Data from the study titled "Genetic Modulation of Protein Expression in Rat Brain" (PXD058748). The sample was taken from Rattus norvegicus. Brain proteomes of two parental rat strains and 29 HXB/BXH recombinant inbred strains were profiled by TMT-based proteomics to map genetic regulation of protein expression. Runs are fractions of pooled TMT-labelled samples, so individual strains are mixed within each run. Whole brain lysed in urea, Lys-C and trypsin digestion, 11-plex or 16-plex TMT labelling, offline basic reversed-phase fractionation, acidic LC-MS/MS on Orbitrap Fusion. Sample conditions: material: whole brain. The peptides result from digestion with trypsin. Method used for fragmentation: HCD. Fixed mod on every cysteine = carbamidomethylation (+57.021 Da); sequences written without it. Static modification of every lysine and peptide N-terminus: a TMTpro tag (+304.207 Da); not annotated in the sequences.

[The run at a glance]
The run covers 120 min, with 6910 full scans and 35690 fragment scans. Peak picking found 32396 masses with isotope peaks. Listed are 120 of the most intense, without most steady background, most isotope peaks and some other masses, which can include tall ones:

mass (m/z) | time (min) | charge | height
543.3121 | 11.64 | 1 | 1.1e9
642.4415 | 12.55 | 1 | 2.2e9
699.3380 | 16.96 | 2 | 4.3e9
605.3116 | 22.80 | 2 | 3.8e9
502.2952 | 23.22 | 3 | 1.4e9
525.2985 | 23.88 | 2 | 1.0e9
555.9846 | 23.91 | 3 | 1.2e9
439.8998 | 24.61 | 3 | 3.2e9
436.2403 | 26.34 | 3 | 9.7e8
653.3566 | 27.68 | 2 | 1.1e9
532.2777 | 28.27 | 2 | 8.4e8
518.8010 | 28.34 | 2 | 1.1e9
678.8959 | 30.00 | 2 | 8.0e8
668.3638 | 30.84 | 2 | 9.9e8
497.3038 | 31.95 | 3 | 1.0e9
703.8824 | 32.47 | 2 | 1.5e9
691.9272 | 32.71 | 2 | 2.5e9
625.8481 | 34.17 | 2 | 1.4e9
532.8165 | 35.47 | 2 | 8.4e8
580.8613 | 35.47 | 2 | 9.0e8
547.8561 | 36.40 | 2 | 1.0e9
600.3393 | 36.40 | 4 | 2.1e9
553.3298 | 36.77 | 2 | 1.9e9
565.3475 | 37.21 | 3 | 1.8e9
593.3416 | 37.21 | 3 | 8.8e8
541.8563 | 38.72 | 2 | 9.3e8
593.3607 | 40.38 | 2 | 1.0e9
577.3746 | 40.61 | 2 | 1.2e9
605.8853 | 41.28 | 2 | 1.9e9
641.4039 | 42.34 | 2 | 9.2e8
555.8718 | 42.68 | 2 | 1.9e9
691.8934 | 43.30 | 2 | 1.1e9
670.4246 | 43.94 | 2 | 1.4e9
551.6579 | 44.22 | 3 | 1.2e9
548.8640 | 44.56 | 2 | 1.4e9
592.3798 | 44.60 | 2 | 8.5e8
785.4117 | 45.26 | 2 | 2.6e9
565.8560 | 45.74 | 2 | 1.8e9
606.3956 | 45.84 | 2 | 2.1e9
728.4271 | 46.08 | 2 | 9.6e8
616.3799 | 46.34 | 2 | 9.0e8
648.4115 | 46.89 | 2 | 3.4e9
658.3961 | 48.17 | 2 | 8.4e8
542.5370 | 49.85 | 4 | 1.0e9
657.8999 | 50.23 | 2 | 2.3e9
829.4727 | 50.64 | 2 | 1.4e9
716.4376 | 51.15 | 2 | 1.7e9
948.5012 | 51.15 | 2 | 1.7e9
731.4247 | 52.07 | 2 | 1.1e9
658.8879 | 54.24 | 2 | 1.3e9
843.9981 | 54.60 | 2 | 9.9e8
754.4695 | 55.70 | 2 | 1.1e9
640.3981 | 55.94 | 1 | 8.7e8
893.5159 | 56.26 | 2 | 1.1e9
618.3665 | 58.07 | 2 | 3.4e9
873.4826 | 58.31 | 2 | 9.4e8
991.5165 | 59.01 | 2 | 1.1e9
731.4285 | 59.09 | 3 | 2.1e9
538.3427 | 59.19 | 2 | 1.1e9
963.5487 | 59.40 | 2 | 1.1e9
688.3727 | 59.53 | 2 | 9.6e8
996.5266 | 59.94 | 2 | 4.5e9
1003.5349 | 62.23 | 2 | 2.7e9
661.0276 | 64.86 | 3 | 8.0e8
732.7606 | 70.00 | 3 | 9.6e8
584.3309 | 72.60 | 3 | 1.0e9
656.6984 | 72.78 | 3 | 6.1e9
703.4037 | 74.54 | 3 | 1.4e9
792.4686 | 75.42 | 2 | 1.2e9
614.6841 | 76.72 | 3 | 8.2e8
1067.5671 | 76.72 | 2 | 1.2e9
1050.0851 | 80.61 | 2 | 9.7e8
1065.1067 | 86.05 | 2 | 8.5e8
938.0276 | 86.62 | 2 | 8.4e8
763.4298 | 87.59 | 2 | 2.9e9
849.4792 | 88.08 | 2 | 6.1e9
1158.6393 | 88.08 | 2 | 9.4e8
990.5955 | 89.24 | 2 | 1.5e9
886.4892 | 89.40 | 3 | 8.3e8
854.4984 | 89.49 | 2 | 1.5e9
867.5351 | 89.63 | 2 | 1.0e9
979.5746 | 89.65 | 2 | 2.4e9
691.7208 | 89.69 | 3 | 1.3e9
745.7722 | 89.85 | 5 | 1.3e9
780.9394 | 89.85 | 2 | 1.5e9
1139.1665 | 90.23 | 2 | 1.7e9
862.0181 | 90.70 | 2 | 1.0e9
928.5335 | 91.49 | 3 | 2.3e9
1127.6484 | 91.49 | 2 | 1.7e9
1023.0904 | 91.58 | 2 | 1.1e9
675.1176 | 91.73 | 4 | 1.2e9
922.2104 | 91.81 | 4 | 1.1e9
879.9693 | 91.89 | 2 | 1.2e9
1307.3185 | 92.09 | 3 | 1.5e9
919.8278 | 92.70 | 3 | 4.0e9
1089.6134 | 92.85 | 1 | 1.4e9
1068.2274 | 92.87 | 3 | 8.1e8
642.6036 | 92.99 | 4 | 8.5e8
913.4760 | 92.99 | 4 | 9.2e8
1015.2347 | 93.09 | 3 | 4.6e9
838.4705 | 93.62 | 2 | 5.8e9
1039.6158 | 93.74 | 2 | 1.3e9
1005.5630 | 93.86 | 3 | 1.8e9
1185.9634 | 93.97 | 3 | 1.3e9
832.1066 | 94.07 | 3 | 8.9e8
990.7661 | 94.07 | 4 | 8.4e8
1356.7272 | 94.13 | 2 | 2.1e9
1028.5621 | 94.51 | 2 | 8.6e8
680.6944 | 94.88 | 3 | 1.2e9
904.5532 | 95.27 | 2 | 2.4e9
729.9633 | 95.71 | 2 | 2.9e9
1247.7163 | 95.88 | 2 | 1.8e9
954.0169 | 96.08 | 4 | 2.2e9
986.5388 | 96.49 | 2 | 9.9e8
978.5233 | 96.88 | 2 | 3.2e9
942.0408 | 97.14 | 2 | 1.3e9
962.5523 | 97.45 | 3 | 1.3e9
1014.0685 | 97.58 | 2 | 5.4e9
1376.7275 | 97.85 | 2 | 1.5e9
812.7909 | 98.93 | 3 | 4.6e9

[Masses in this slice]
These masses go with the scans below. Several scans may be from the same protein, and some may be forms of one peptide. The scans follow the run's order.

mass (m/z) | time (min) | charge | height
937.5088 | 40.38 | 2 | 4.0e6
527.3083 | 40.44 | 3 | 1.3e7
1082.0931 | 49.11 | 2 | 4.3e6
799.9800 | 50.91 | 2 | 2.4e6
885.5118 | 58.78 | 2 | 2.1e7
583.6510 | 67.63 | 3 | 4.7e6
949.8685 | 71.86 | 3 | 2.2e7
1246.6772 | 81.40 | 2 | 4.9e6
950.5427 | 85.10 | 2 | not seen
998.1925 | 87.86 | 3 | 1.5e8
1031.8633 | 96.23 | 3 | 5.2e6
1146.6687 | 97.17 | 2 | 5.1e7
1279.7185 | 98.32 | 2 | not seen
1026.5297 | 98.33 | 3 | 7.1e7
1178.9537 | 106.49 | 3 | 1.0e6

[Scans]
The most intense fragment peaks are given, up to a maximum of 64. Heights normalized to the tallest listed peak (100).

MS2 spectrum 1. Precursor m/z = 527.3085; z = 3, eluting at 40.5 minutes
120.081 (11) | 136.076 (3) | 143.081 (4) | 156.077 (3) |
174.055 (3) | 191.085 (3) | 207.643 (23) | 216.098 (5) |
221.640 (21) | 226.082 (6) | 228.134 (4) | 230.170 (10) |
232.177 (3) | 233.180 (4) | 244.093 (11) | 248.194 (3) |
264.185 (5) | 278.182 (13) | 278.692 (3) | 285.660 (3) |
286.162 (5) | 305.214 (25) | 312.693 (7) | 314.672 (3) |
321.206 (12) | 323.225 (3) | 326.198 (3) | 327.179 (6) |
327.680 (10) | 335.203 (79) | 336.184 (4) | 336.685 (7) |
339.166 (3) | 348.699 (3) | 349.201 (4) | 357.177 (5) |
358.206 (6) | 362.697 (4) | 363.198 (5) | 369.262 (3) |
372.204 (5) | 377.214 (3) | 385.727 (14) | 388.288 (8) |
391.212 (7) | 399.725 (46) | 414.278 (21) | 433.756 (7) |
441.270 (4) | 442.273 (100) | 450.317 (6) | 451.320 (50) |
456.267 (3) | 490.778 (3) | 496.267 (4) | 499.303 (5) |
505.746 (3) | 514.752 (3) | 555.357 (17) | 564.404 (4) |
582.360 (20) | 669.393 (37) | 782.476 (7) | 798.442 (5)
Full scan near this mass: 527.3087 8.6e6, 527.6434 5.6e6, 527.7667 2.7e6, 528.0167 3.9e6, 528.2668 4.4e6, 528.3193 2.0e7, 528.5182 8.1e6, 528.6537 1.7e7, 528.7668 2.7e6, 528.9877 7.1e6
Marked peaks: 451.32 (y1), 582.36 (y2), 782.48 (y4), 442.27 (b1), 221.64 (b1^2), 555.36 (b2), 278.18 (b2^2), 335.20 (b3^2), 798.44 (b4), 399.73 (b4^2), 456.27 (b5^2), 326.20 (b3-H2O^2), 391.21 (b4-NH3^2), 490.78 (b6-H2O^2), 414.28 (a1), 216.10 (internal NE-CO), 226.08 (internal NE-H2O), 228.13 (internal IN), 244.09 (internal NE), 339.17 (internal INE-H2O), 357.18 (internal INE), 305.21 (tag ion)
Proposed peptides: {"HINELSMK": "very strong, 99%"}

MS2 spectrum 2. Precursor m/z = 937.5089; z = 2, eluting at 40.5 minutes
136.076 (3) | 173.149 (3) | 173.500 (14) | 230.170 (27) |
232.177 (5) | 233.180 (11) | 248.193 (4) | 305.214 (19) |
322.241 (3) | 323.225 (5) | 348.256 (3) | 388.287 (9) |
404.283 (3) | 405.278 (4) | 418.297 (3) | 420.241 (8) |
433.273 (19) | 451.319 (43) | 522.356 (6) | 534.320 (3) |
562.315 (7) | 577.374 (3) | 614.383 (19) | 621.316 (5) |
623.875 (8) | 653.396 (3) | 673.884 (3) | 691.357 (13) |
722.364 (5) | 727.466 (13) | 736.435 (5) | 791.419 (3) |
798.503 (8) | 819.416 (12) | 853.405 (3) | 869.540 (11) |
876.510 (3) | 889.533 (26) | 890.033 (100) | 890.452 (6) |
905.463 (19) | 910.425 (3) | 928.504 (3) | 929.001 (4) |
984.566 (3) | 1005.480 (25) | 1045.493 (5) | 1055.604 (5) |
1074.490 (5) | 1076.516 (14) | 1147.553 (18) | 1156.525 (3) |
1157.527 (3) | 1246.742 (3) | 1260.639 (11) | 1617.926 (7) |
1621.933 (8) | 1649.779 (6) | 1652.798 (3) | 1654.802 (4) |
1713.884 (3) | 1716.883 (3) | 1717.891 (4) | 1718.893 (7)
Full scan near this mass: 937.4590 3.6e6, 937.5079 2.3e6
Marked peaks: 451.32 (y1), 614.38 (y2), 727.47 (y3), 798.50 (y4), 869.54 (y5), 984.57 (y6), 1055.60 (y7), 433.27 (b1), 562.32 (b2), 691.36 (b3), 819.42 (b4), 890.45 (b5), 1005.48 (b6), 1076.52 (b7), 1147.55 (b8), 1260.64 (b9), 405.28 (a1), 534.32 (a2), 791.42 (a4), 928.50 (prec-H2O^2), 929.00 (prec-NH3^2), 136.08 (imm. Y), 305.21 (tag ion)
Proposed peptides: {"QEEQADAALYK": "very strong, 99%"}

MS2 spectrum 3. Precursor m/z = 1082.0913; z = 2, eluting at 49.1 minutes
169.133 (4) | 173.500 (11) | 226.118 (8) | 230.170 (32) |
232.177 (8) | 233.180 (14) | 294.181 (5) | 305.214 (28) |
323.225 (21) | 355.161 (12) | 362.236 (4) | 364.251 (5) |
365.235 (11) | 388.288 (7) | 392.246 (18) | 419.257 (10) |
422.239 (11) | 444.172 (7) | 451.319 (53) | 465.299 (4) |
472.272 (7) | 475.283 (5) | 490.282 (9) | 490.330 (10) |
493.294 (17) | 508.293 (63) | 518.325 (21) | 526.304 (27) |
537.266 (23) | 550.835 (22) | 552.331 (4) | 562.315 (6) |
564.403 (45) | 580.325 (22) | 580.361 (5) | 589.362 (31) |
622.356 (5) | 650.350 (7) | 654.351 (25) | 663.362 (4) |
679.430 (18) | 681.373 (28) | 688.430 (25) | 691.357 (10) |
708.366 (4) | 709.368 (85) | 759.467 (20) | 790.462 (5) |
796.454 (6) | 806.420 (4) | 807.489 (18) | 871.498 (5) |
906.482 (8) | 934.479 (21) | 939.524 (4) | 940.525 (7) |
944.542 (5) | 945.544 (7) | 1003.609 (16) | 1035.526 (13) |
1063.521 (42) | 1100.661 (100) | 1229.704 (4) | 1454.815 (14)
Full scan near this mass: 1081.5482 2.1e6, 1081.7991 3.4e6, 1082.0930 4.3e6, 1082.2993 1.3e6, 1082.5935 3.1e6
Marked peaks: 451.32 (y1), 564.40 (y2), 679.43 (y3), 807.49 (y4), 1003.61 (y6), 1100.66 (y7), 550.84 (y7^2), 1229.70 (y8), 1454.82 (y10), 392.25 (b1), 493.29 (b2), 580.33 (b3), 709.37 (b4), 806.42 (b5), 934.48 (b6), 1063.52 (b7), 790.46 (y4-NH3), 475.28 (b2-H2O), 562.32 (b3-H2O), 691.36 (b4-H2O), 364.25 (a1), 465.30 (a2), 552.33 (a3), 681.37 (a4), 906.48 (a6), 1035.53 (a7), 226.12 (internal PQ), 294.18 (internal PPV), 355.16 (internal EPQ), 422.24 (internal PPVQ), 537.27 (internal PPVQD), 650.35 (internal PPVQDL), 305.21 (tag ion)
Proposed peptides: {"STSEPQEPPVQDLK": "very strong, 99%"}

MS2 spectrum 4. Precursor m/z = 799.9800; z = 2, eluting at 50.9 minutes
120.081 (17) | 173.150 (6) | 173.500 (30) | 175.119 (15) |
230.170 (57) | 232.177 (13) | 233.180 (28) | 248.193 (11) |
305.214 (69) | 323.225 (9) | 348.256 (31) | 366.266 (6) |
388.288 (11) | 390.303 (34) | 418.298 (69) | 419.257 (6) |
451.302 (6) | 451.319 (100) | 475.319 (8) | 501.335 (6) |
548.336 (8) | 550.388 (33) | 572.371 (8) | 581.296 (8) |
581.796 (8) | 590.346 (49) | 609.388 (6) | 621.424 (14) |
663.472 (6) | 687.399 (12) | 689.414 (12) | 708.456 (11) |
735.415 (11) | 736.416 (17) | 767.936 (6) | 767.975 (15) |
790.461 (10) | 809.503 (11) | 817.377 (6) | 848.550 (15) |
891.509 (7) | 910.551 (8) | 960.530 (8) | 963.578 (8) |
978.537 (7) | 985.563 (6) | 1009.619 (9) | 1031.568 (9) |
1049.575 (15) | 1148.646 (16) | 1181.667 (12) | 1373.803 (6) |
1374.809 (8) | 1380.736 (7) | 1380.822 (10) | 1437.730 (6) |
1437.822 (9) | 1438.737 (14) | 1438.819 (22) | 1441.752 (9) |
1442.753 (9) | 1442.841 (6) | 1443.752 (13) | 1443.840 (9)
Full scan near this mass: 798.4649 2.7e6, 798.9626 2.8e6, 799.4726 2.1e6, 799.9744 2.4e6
Marked peaks: 451.32 (y1), 550.39 (y2), 621.42 (y3), 708.46 (y4), 809.50 (y5), 910.55 (y6), 1009.62 (y7), 1181.67 (y9), 418.30 (b1), 475.32 (b2), 590.35 (b3), 689.41 (b4), 790.46 (b5), 891.51 (b6), 978.54 (b7), 1049.58 (b8), 1148.65 (b9), 960.53 (b7-H2O), 1031.57 (b8-H2O), 390.30 (a1), 305.21 (tag ion)
Proposed peptides: {"IGDVTTSAVK": "very strong, 99%"}

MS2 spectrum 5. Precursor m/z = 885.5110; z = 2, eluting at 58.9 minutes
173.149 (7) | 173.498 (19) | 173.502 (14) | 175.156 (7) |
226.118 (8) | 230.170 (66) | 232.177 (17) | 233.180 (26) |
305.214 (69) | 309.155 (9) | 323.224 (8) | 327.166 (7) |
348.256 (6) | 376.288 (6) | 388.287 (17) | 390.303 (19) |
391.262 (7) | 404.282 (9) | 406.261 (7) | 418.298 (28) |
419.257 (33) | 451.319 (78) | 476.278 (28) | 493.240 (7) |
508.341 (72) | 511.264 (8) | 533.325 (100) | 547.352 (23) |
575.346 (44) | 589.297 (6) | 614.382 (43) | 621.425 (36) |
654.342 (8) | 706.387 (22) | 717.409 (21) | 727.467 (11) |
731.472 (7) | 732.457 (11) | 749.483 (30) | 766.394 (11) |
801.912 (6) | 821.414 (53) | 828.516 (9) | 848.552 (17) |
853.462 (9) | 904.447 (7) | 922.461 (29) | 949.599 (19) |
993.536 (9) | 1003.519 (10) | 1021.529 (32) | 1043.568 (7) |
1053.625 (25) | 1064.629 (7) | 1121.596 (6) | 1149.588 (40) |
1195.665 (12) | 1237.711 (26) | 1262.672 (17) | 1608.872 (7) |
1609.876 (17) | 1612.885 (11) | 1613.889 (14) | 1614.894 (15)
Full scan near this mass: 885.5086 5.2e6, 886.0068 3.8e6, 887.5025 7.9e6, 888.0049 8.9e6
Marked peaks: 451.32 (y1), 508.34 (y2), 621.43 (y3), 749.48 (y4), 848.55 (y5), 949.60 (y6), 1064.63 (y7), 1195.67 (y8), 419.26 (b1), 476.28 (b2), 575.35 (b3), 706.39 (b4), 821.41 (b5), 922.46 (b6), 1021.53 (b7), 1149.59 (b8), 1262.67 (b9), 731.47 (y4-H2O), 732.46 (y4-NH3), 904.45 (b6-H2O), 1003.52 (b7-H2O), 391.26 (a1), 547.35 (a3), 993.54 (a7), 1121.60 (a8), 305.21 (tag ion)
Proposed peptides: {"NGVMDTVQIGK": "strong, 90%"}

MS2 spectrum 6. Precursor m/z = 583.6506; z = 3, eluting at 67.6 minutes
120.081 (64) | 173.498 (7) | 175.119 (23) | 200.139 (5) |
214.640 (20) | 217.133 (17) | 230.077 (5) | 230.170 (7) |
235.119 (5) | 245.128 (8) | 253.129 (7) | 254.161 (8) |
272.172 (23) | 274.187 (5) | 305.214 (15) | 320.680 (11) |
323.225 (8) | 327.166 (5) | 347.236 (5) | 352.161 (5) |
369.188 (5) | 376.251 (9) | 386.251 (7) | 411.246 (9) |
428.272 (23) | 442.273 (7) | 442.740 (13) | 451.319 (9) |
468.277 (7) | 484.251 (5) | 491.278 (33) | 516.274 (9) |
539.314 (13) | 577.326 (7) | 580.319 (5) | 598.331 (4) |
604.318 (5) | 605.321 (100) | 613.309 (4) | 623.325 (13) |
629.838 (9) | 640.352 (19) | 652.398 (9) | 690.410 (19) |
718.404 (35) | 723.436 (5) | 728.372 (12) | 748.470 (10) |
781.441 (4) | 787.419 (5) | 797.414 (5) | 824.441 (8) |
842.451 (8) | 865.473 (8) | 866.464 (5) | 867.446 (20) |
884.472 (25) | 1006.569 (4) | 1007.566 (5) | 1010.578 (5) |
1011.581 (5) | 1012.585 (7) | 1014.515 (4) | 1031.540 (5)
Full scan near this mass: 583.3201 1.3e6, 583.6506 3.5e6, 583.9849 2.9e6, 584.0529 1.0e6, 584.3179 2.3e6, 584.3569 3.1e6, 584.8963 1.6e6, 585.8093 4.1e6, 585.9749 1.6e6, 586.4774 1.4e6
Marked peaks: 175.12 (y1), 272.17 (y2), 428.27 (y3), 214.64 (y3^2), 640.35 (y5), 320.68 (y5^2), 787.42 (y6), 884.47 (y7), 442.74 (y7^2), 1031.54 (y8), 516.27 (y8^2), 629.84 (y10^2), 376.25 (b1), 491.28 (b2), 605.32 (b3), 718.40 (b4), 865.47 (b5), 254.16 (y2-H2O), 411.25 (y3-NH3), 623.33 (y5-NH3), 866.46 (y7-H2O), 867.45 (y7-NH3), 1014.52 (y8-NH3), 577.33 (a3), 690.41 (a4), 217.13 (internal FP-CO), 230.08 (internal DN), 245.13 (internal FP), 369.19 (internal PDR), 613.31 (internal PFPDR), 120.08 (imm. F), 305.21 (tag ion)
Proposed peptides: {"ADNIFPFPDRPR": "very strong, 99%"}

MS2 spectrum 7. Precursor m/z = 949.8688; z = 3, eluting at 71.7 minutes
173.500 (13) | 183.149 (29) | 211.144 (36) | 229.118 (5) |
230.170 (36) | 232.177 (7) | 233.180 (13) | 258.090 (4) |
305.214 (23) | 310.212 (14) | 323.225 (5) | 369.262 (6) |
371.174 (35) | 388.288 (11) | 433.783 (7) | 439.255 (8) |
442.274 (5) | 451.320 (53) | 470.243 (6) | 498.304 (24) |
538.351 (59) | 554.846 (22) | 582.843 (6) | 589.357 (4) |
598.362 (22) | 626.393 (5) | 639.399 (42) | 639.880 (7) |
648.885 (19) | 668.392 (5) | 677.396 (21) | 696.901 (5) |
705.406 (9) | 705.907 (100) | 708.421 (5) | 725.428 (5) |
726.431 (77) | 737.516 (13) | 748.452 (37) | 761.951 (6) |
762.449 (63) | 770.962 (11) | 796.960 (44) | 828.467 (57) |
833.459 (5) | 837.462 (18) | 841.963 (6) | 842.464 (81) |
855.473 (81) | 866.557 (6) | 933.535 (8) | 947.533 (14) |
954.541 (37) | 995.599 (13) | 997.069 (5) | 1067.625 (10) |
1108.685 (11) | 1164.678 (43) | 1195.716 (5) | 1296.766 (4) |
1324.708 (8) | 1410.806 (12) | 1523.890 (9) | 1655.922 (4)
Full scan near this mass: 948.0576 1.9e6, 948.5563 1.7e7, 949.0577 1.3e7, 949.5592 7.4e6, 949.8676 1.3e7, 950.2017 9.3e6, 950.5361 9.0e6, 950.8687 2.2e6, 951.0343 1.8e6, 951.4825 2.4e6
Marked peaks: 451.32 (y1), 538.35 (y2), 639.40 (y3), 726.43 (y4), 855.47 (y5), 954.54 (y6), 1067.63 (y7), 1164.68 (y8), 582.84 (y8^2), 1324.71 (y9), 737.52 (b1), 369.26 (b1^2), 866.56 (b2), 433.78 (b2^2), 995.60 (b3), 498.30 (b3^2), 1108.69 (b4), 554.85 (b4^2), 1195.72 (b5), 598.36 (b5^2), 1296.77 (b6), 648.89 (b6^2), 677.40 (b7^2), 1410.81 (b8), 705.91 (b8^2), 1523.89 (b9), 762.45 (b9^2), 842.46 (b10^2), 947.53 (b12^2), 997.07 (b13^2), 708.42 (y4-H2O), 837.46 (y5-H2O), 589.36 (b5-H2O^2), 639.88 (b6-H2O^2), 668.39 (b7-H2O^2), 696.90 (b8-H2O^2), 833.46 (b10-H2O^2), 183.15 (internal PL-CO), 211.14 (internal PL), 229.12 (internal VE), 258.09 (internal CP), 310.21 (internal PLV), 371.17 (internal LCP), 439.26 (internal PLVE), 470.24 (internal CPLV), 305.21 (tag ion)
Proposed peptides: {"KEELSTGGLCPLVESTSK": "very strong, 99%"}

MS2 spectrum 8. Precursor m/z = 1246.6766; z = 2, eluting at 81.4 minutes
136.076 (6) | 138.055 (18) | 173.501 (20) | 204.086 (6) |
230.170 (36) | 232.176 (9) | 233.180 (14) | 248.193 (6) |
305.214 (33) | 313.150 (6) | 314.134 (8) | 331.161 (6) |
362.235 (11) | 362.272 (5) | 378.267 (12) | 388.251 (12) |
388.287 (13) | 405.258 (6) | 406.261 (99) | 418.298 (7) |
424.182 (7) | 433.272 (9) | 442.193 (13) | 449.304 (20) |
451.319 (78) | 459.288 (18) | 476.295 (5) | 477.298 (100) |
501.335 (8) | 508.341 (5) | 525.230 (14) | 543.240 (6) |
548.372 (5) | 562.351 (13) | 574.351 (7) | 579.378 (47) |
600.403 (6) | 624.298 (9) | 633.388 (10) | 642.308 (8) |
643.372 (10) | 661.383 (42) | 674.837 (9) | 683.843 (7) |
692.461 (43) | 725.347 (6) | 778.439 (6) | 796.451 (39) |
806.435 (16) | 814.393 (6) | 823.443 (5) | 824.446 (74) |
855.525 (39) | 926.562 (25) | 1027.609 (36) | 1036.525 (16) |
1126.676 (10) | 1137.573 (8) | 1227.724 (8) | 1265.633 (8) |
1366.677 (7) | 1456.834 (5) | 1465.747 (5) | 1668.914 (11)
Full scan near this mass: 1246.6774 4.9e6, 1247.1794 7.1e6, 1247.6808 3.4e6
Marked peaks: 451.32 (y1), 579.38 (y2), 692.46 (y3), 855.53 (y4), 926.56 (y5), 1027.61 (y6), 1126.68 (y7), 1227.72 (y8), 1456.83 (y10), 1668.91 (y12), 406.26 (b1), 477.30 (b2), 574.35 (b3), 661.38 (b4), 824.45 (b5), 1036.53 (b7), 1137.57 (b8), 1265.63 (b9), 1366.68 (b10), 1465.75 (b11), 562.35 (y2-NH3), 459.29 (b2-H2O), 643.37 (b4-H2O), 806.44 (b5-H2O), 378.27 (a1), 449.30 (a2), 633.39 (a4), 796.45 (a5), 313.15 (internal TQT-H2O), 314.13 (internal PDT), 331.16 (internal TQT), 442.19 (internal PDTQ), 543.24 (internal PDTQT), 642.31 (internal PDTQTV), 136.08 (imm. Y), 305.21 (tag ion)
Proposed peptides: {"TAPSYPDTQTVTAYLQK": "very strong, 99%"}

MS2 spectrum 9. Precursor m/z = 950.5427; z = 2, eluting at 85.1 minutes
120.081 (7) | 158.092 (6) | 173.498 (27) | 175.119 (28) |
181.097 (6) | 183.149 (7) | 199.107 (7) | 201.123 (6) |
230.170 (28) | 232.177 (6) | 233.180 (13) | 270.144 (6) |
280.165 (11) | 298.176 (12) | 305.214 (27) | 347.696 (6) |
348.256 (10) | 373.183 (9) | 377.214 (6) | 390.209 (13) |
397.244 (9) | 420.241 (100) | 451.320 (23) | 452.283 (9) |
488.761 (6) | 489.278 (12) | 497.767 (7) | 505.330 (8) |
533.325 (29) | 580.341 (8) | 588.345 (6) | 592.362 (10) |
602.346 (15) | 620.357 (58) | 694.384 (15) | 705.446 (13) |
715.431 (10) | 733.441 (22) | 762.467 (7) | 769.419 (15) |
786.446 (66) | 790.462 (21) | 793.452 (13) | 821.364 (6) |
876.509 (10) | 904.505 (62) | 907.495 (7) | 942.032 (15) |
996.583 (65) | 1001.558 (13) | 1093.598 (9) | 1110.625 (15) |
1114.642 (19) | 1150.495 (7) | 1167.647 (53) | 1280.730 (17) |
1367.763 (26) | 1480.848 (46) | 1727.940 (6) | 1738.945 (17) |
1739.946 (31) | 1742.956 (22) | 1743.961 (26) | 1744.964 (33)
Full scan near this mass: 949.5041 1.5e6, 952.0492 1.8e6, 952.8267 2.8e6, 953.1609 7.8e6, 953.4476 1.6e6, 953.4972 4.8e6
Marked peaks: 175.12 (y1), 390.21 (y4), 489.28 (y5), 588.35 (y6), 786.45 (y8), 996.58 (y10), 1110.63 (y11), 1167.65 (y12), 1280.73 (y13), 1367.76 (y14), 1480.85 (y15), 420.24 (b1), 533.33 (b2), 620.36 (b3), 733.44 (b4), 790.46 (b5), 904.51 (b6), 1001.56 (b7), 1114.64 (b8), 158.09 (y1-NH3), 373.18 (y4-NH3), 769.42 (y8-NH3), 1093.60 (y11-NH3), 602.35 (b3-H2O), 715.43 (b4-H2O), 505.33 (a2), 592.36 (a3), 705.45 (a4), 762.47 (a5), 876.51 (a6), 942.03 (prec-NH3^2), 181.10 (internal PT-H2O), 199.11 (internal PT), 201.12 (internal LS), 280.17 (internal PTV-H2O), 298.18 (internal PTV), 397.24 (internal PTVV), 305.21 (tag ion)
Proposed peptides: {"DLSIGNPIPTVVSGAR": "very strong, 99%"}

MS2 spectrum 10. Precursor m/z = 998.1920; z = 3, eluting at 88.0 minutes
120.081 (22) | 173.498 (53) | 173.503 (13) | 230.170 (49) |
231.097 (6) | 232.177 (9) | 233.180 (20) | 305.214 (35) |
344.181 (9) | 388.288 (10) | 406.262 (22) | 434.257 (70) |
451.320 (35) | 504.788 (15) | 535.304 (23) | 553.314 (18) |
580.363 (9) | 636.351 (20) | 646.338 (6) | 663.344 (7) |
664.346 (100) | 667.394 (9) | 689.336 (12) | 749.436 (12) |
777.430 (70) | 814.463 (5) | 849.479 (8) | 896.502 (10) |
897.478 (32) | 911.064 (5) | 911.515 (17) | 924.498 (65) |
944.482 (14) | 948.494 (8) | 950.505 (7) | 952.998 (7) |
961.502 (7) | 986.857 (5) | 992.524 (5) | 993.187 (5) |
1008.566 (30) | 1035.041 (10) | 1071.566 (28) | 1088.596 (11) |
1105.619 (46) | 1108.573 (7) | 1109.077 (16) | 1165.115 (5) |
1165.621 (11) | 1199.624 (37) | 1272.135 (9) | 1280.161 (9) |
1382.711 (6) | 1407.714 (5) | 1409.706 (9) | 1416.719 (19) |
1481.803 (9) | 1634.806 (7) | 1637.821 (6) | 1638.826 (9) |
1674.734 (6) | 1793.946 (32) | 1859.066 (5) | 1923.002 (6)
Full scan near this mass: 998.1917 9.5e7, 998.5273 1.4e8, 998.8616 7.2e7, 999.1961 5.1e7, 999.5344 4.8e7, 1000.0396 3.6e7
Marked peaks: 451.32 (y1), 580.36 (y2), 667.39 (y3), 814.46 (y4), 911.52 (y5), 1008.57 (y6), 504.79 (y6^2), 1105.62 (y7), 553.31 (y7^2), 1481.80 (y10), 1793.95 (y13), 897.48 (y13^2), 961.50 (y14^2), 1035.04 (y15^2), 1108.57 (y16^2), 1165.12 (y17^2), 1280.16 (y19^2), 434.26 (b1), 535.30 (b2), 664.35 (b3), 777.43 (b4), 924.50 (b5), 1071.57 (b6), 1199.62 (b7), 944.48 (b13^2), 1088.60 (y7-NH3), 953.00 (y14-NH3^2), 646.34 (b3-H2O), 406.26 (a1), 636.35 (a3), 749.44 (a4), 896.50 (a5), 992.52 (prec-NH3^3), 231.10 (internal TE), 344.18 (internal TEI), 689.34 (internal PSQGYR), 120.08 (imm. F), 305.21 (tag ion), 1109.08 (y16^2 13C), 1165.62 (y17^2 13C)
Proposed peptides: {"ETEIFFQPSQGYRPPPFSEK": "very strong, 99%"}

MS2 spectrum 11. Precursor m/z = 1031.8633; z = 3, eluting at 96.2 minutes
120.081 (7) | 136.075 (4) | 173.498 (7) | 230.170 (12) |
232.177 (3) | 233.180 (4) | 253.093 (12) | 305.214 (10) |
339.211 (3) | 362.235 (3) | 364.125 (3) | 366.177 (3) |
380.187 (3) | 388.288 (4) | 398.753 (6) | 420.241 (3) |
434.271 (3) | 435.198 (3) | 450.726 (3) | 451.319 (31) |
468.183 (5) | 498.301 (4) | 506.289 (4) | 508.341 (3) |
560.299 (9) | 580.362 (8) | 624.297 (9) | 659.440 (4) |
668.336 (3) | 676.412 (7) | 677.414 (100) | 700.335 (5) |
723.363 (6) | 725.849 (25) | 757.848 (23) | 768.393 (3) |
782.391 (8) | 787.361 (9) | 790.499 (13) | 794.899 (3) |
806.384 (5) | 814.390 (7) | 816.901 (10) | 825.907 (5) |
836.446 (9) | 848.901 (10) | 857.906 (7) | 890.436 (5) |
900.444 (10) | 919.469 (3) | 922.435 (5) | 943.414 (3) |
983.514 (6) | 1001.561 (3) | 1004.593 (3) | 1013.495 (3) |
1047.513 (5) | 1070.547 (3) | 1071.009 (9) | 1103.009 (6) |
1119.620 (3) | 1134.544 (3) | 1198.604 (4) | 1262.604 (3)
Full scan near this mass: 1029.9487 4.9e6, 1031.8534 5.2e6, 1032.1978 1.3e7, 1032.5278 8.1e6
Marked peaks: 451.32 (y1), 580.36 (y2), 677.41 (y3), 339.21 (y3^2), 790.50 (y4), 1004.59 (y6), 1119.62 (y7), 362.24 (b1), 624.30 (b3), 787.36 (b4), 900.44 (b5), 1047.51 (b6), 1134.54 (b7), 1262.60 (b8), 700.34 (b9^2), 757.85 (b10^2), 814.39 (b11^2), 857.91 (b12^2), 1103.01 (b16^2), 560.30 (b3-CH4SO), 723.36 (b4-CH4SO), 836.45 (b5-CH4SO), 983.51 (b6-CH4SO), 1070.55 (b7-CH4SO), 1198.60 (b8-CH4SO), 848.90 (b12-H2O^2), 922.44 (b13-H2O^2), 253.09 (internal HD), 366.18 (internal HDL), 468.18 (internal SQHD), 120.08 (imm. F), 136.08 (imm. Y), 305.21 (tag ion)
Proposed peptides: {"GM(ox)DYLFSQHDLSFLDDVIPEK": "very strong, 99%"}

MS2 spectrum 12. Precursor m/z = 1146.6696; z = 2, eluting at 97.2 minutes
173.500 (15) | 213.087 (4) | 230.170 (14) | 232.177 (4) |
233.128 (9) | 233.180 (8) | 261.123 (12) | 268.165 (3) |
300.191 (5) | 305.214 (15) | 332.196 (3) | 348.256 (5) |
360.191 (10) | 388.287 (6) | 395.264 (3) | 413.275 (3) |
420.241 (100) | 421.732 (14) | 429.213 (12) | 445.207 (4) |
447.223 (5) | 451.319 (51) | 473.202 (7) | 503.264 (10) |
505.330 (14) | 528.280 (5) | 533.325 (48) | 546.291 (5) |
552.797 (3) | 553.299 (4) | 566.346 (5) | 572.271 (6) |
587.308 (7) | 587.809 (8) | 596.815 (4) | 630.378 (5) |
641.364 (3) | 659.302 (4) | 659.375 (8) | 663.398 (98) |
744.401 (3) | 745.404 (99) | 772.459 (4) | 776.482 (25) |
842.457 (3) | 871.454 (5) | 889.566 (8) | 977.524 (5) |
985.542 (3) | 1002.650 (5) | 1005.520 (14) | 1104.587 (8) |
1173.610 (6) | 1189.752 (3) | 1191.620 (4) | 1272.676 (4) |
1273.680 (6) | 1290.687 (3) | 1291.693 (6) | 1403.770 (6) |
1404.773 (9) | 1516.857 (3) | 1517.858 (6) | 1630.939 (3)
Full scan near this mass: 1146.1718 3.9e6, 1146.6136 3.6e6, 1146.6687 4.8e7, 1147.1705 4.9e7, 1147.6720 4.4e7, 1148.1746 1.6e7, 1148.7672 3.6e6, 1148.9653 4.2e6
Marked peaks: 451.32 (y1), 566.35 (y2), 663.40 (y3), 776.48 (y4), 889.57 (y5), 1002.65 (y6), 420.24 (b1), 533.33 (b2), 630.38 (b3), 745.40 (b4), 842.46 (b5), 1005.52 (b6), 1104.59 (b7), 1191.62 (b8), 1290.69 (b9), 1403.77 (b10), 1516.86 (b11), 1173.61 (b8-H2O), 1272.68 (b9-H2O), 505.33 (a2), 977.52 (a6), 213.09 (internal PD), 233.13 (internal PY-CO), 261.12 (internal PY), 300.19 (internal SVL), 360.19 (internal PYV), 413.28 (internal SVLL), 447.22 (internal PYVS), 473.20 (internal PDPY), 546.29 (internal PYVSV), 572.27 (internal PDPYV), 659.30 (internal PDPYVS), 659.38 (internal PYVSVL), 305.21 (tag ion), 1404.77 (b10 13C)
Proposed peptides: {"DLPDPYVSVLLLPDK": "very strong, 99%"}

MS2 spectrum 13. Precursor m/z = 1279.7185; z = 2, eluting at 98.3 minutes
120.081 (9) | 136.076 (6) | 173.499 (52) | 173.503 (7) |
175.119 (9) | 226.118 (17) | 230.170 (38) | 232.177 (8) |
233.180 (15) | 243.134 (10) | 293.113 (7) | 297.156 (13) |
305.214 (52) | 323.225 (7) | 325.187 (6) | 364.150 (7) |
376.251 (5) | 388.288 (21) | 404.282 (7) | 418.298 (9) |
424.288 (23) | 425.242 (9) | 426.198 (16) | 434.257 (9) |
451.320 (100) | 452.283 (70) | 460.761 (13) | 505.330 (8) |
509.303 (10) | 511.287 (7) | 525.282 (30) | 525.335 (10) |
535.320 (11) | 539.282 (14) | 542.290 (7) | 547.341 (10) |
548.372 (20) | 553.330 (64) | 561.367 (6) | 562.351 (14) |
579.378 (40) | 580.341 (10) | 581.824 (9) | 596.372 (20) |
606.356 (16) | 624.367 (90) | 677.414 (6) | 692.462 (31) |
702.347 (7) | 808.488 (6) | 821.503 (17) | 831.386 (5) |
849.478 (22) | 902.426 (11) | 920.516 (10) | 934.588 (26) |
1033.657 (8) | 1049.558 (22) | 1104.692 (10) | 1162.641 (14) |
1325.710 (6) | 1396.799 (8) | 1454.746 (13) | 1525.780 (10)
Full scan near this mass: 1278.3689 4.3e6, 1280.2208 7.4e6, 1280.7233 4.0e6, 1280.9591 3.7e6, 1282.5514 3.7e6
Marked peaks: 451.32 (y1), 579.38 (y2), 692.46 (y3), 821.50 (y4), 934.59 (y5), 1033.66 (y6), 1104.69 (y7), 1396.80 (y9), 452.28 (b1), 553.33 (b2), 624.37 (b3), 849.48 (b5), 920.52 (b6), 1049.56 (b7), 1162.64 (b8), 1325.71 (b9), 1454.75 (b10), 1525.78 (b11), 561.37 (y2-H2O), 562.35 (y2-NH3), 535.32 (b2-H2O), 606.36 (b3-H2O), 424.29 (a1), 525.34 (a2), 596.37 (a3), 226.12 (internal PQ), 243.13 (internal EL), 293.11 (internal YE), 297.16 (internal APQ), 364.15 (internal YEA), 426.20 (internal PQAE), 539.28 (internal PQAEL), 702.35 (internal PQAELY), 120.08 (imm. F), 136.08 (imm. Y), 305.21 (tag ion)
Proposed peptides: {"FTAPQAELYEAVLEIQK": "very strong, 99%"}

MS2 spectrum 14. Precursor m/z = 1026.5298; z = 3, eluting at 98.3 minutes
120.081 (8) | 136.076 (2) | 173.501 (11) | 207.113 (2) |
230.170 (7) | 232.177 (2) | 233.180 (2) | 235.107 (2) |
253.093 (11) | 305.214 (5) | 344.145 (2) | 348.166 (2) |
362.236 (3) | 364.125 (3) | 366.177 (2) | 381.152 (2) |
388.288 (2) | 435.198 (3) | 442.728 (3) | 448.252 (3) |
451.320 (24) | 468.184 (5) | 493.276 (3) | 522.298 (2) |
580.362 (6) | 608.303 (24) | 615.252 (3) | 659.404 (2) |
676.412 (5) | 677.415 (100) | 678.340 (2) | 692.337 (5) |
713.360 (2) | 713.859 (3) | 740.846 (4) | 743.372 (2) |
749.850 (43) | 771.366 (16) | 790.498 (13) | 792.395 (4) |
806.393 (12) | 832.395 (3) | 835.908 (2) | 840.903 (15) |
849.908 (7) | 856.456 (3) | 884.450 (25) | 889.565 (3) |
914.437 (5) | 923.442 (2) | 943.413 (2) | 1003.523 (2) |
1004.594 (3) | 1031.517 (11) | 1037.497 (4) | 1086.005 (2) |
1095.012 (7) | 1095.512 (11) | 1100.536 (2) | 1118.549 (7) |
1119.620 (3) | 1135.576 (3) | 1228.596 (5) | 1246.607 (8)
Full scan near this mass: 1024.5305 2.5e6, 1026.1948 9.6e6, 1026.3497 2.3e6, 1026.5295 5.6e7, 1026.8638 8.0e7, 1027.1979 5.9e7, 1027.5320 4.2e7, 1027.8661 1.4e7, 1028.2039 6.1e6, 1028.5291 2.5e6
Relative to scan 11, this peptide measures about 16.00 Da lighter. Recurring here: scan 11's b1, y1, y2, y3, y4, y6 and y7. Shifted by that mass: scan 11's b3 to 608.30, b4 to 771.37, b5 to 884.45, b6 to 1031.52, b7 to 1118.55.
Marked peaks: 451.32 (y1), 580.36 (y2), 677.42 (y3), 790.50 (y4), 889.57 (y5), 1004.59 (y6), 1119.62 (y7), 362.24 (b1), 493.28 (b2), 608.30 (b3), 771.37 (b4), 884.45 (b5), 1031.52 (b6), 1118.55 (b7), 1246.61 (b8), 692.34 (b9^2), 749.85 (b10^2), 806.39 (b11^2), 849.91 (b12^2), 923.44 (b13^2), 1037.50 (b15^2), 1095.01 (b16^2), 659.40 (y3-H2O), 1100.54 (b7-H2O), 1228.60 (b8-H2O), 740.85 (b10-H2O^2), 840.90 (b12-H2O^2), 914.44 (b13-H2O^2), 1086.01 (b16-H2O^2), 743.37 (a4), 856.46 (a5), 1003.52 (a6), 207.11 (internal FS-CO), 235.11 (internal FS), 253.09 (internal HD), 344.15 (internal LDD), 366.18 (internal HDL), 381.15 (internal QHD), 468.18 (internal SQHD), 120.08 (imm. F), 136.08 (imm. Y), 305.21 (tag ion), 1095.51 (b16^2 13C)
Proposed peptides: {"GMDYLFSQHDLSFLDDVIPEK": "very strong, 99%"}

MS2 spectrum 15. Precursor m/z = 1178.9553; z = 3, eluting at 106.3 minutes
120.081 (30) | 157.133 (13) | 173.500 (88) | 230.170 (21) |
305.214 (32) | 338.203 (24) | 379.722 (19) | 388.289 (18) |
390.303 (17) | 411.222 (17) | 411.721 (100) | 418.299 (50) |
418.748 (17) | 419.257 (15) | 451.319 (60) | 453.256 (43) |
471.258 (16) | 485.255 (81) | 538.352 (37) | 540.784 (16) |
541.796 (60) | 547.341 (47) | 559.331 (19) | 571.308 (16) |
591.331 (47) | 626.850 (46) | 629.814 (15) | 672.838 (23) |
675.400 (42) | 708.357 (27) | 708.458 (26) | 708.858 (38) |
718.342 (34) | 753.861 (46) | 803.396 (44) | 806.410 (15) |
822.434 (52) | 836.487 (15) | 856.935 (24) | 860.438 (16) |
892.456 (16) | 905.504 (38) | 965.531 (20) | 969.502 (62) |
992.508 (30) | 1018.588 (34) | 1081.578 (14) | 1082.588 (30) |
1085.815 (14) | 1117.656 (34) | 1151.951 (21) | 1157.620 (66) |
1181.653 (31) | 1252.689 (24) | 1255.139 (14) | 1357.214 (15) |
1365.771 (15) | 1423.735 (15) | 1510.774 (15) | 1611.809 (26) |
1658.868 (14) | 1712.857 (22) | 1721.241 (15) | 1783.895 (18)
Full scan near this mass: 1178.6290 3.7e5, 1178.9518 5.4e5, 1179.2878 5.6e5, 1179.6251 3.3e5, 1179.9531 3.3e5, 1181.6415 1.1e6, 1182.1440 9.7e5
Marked peaks: 451.32 (y1), 836.49 (y4), 418.75 (y4^2), 965.53 (y5), 540.78 (y6^2), 1423.74 (y9), 1510.77 (y10), 1611.81 (y11), 806.41 (y11^2), 1712.86 (y12), 856.94 (y12^2), 1783.90 (y13), 892.46 (y13^2), 992.51 (y15^2), 1357.21 (y22^2), 418.30 (b1), 547.34 (b2), 675.40 (b3), 822.43 (b4), 969.50 (b5), 1082.59 (b6), 1181.65 (b7), 1252.69 (b8), 1365.77 (b9), 905.50 (b5-CH4SO), 1018.59 (b6-CH4SO), 1117.66 (b7-CH4SO), 390.30 (a1), 1157.62 (prec-CH4SO^3), 120.08 (imm. F), 305.21 (tag ion)
Proposed peptides: {"LEQM(ox)FLVALADTVATTSTELDENRDK": "very strong, 99%"}

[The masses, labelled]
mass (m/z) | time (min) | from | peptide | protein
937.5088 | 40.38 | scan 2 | QEEQADAALYK | Kit
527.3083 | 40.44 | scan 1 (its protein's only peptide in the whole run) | HINELSMK | Tbc1d15 (rests on one peptide)
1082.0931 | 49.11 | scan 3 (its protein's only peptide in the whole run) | STSEPQEPPVQDLK | Bcar1 (rests on one peptide)
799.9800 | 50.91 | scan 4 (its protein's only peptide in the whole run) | IGDVTTSAVK | Ythdf1 (rests on one peptide)
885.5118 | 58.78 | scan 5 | NGVMDTVQIGK | Apool
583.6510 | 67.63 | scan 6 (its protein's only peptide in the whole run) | ADNIFPFPDRPR | Cpeb4 (rests on one peptide)
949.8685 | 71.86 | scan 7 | KEELSTGGLCPLVESTSK | Cracdl
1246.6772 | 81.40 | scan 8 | TAPSYPDTQTVTAYLQK | Als2
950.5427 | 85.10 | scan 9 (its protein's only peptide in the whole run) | DLSIGNPIPTVVSGAR | Scaf4 (rests on one peptide)
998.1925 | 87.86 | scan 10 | ETEIFFQPSQGYRPPPFSEK | Dmxl2
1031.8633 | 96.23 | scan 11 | GM(ox)DYLFSQHDLSFLDDVIPEK | Slc4a4
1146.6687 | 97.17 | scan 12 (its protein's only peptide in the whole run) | DLPDPYVSVLLLPDK | Esyt1 (rests on one peptide)
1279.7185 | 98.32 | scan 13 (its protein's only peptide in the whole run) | FTAPQAELYEAVLEIQK | Xpnpep3 (rests on one peptide)
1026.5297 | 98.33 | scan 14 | GMDYLFSQHDLSFLDDVIPEK | Slc4a4
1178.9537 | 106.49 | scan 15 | LEQM(ox)FLVALADTVATTSTELDENRDK | Dmxl2

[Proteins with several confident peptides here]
- Scans 10 and 15: 2 peptides of Dmx-like 2 (Dmxl2, F1M3W5). These scans cover residues 874-893 and 1530-1555 of its 3056 residues.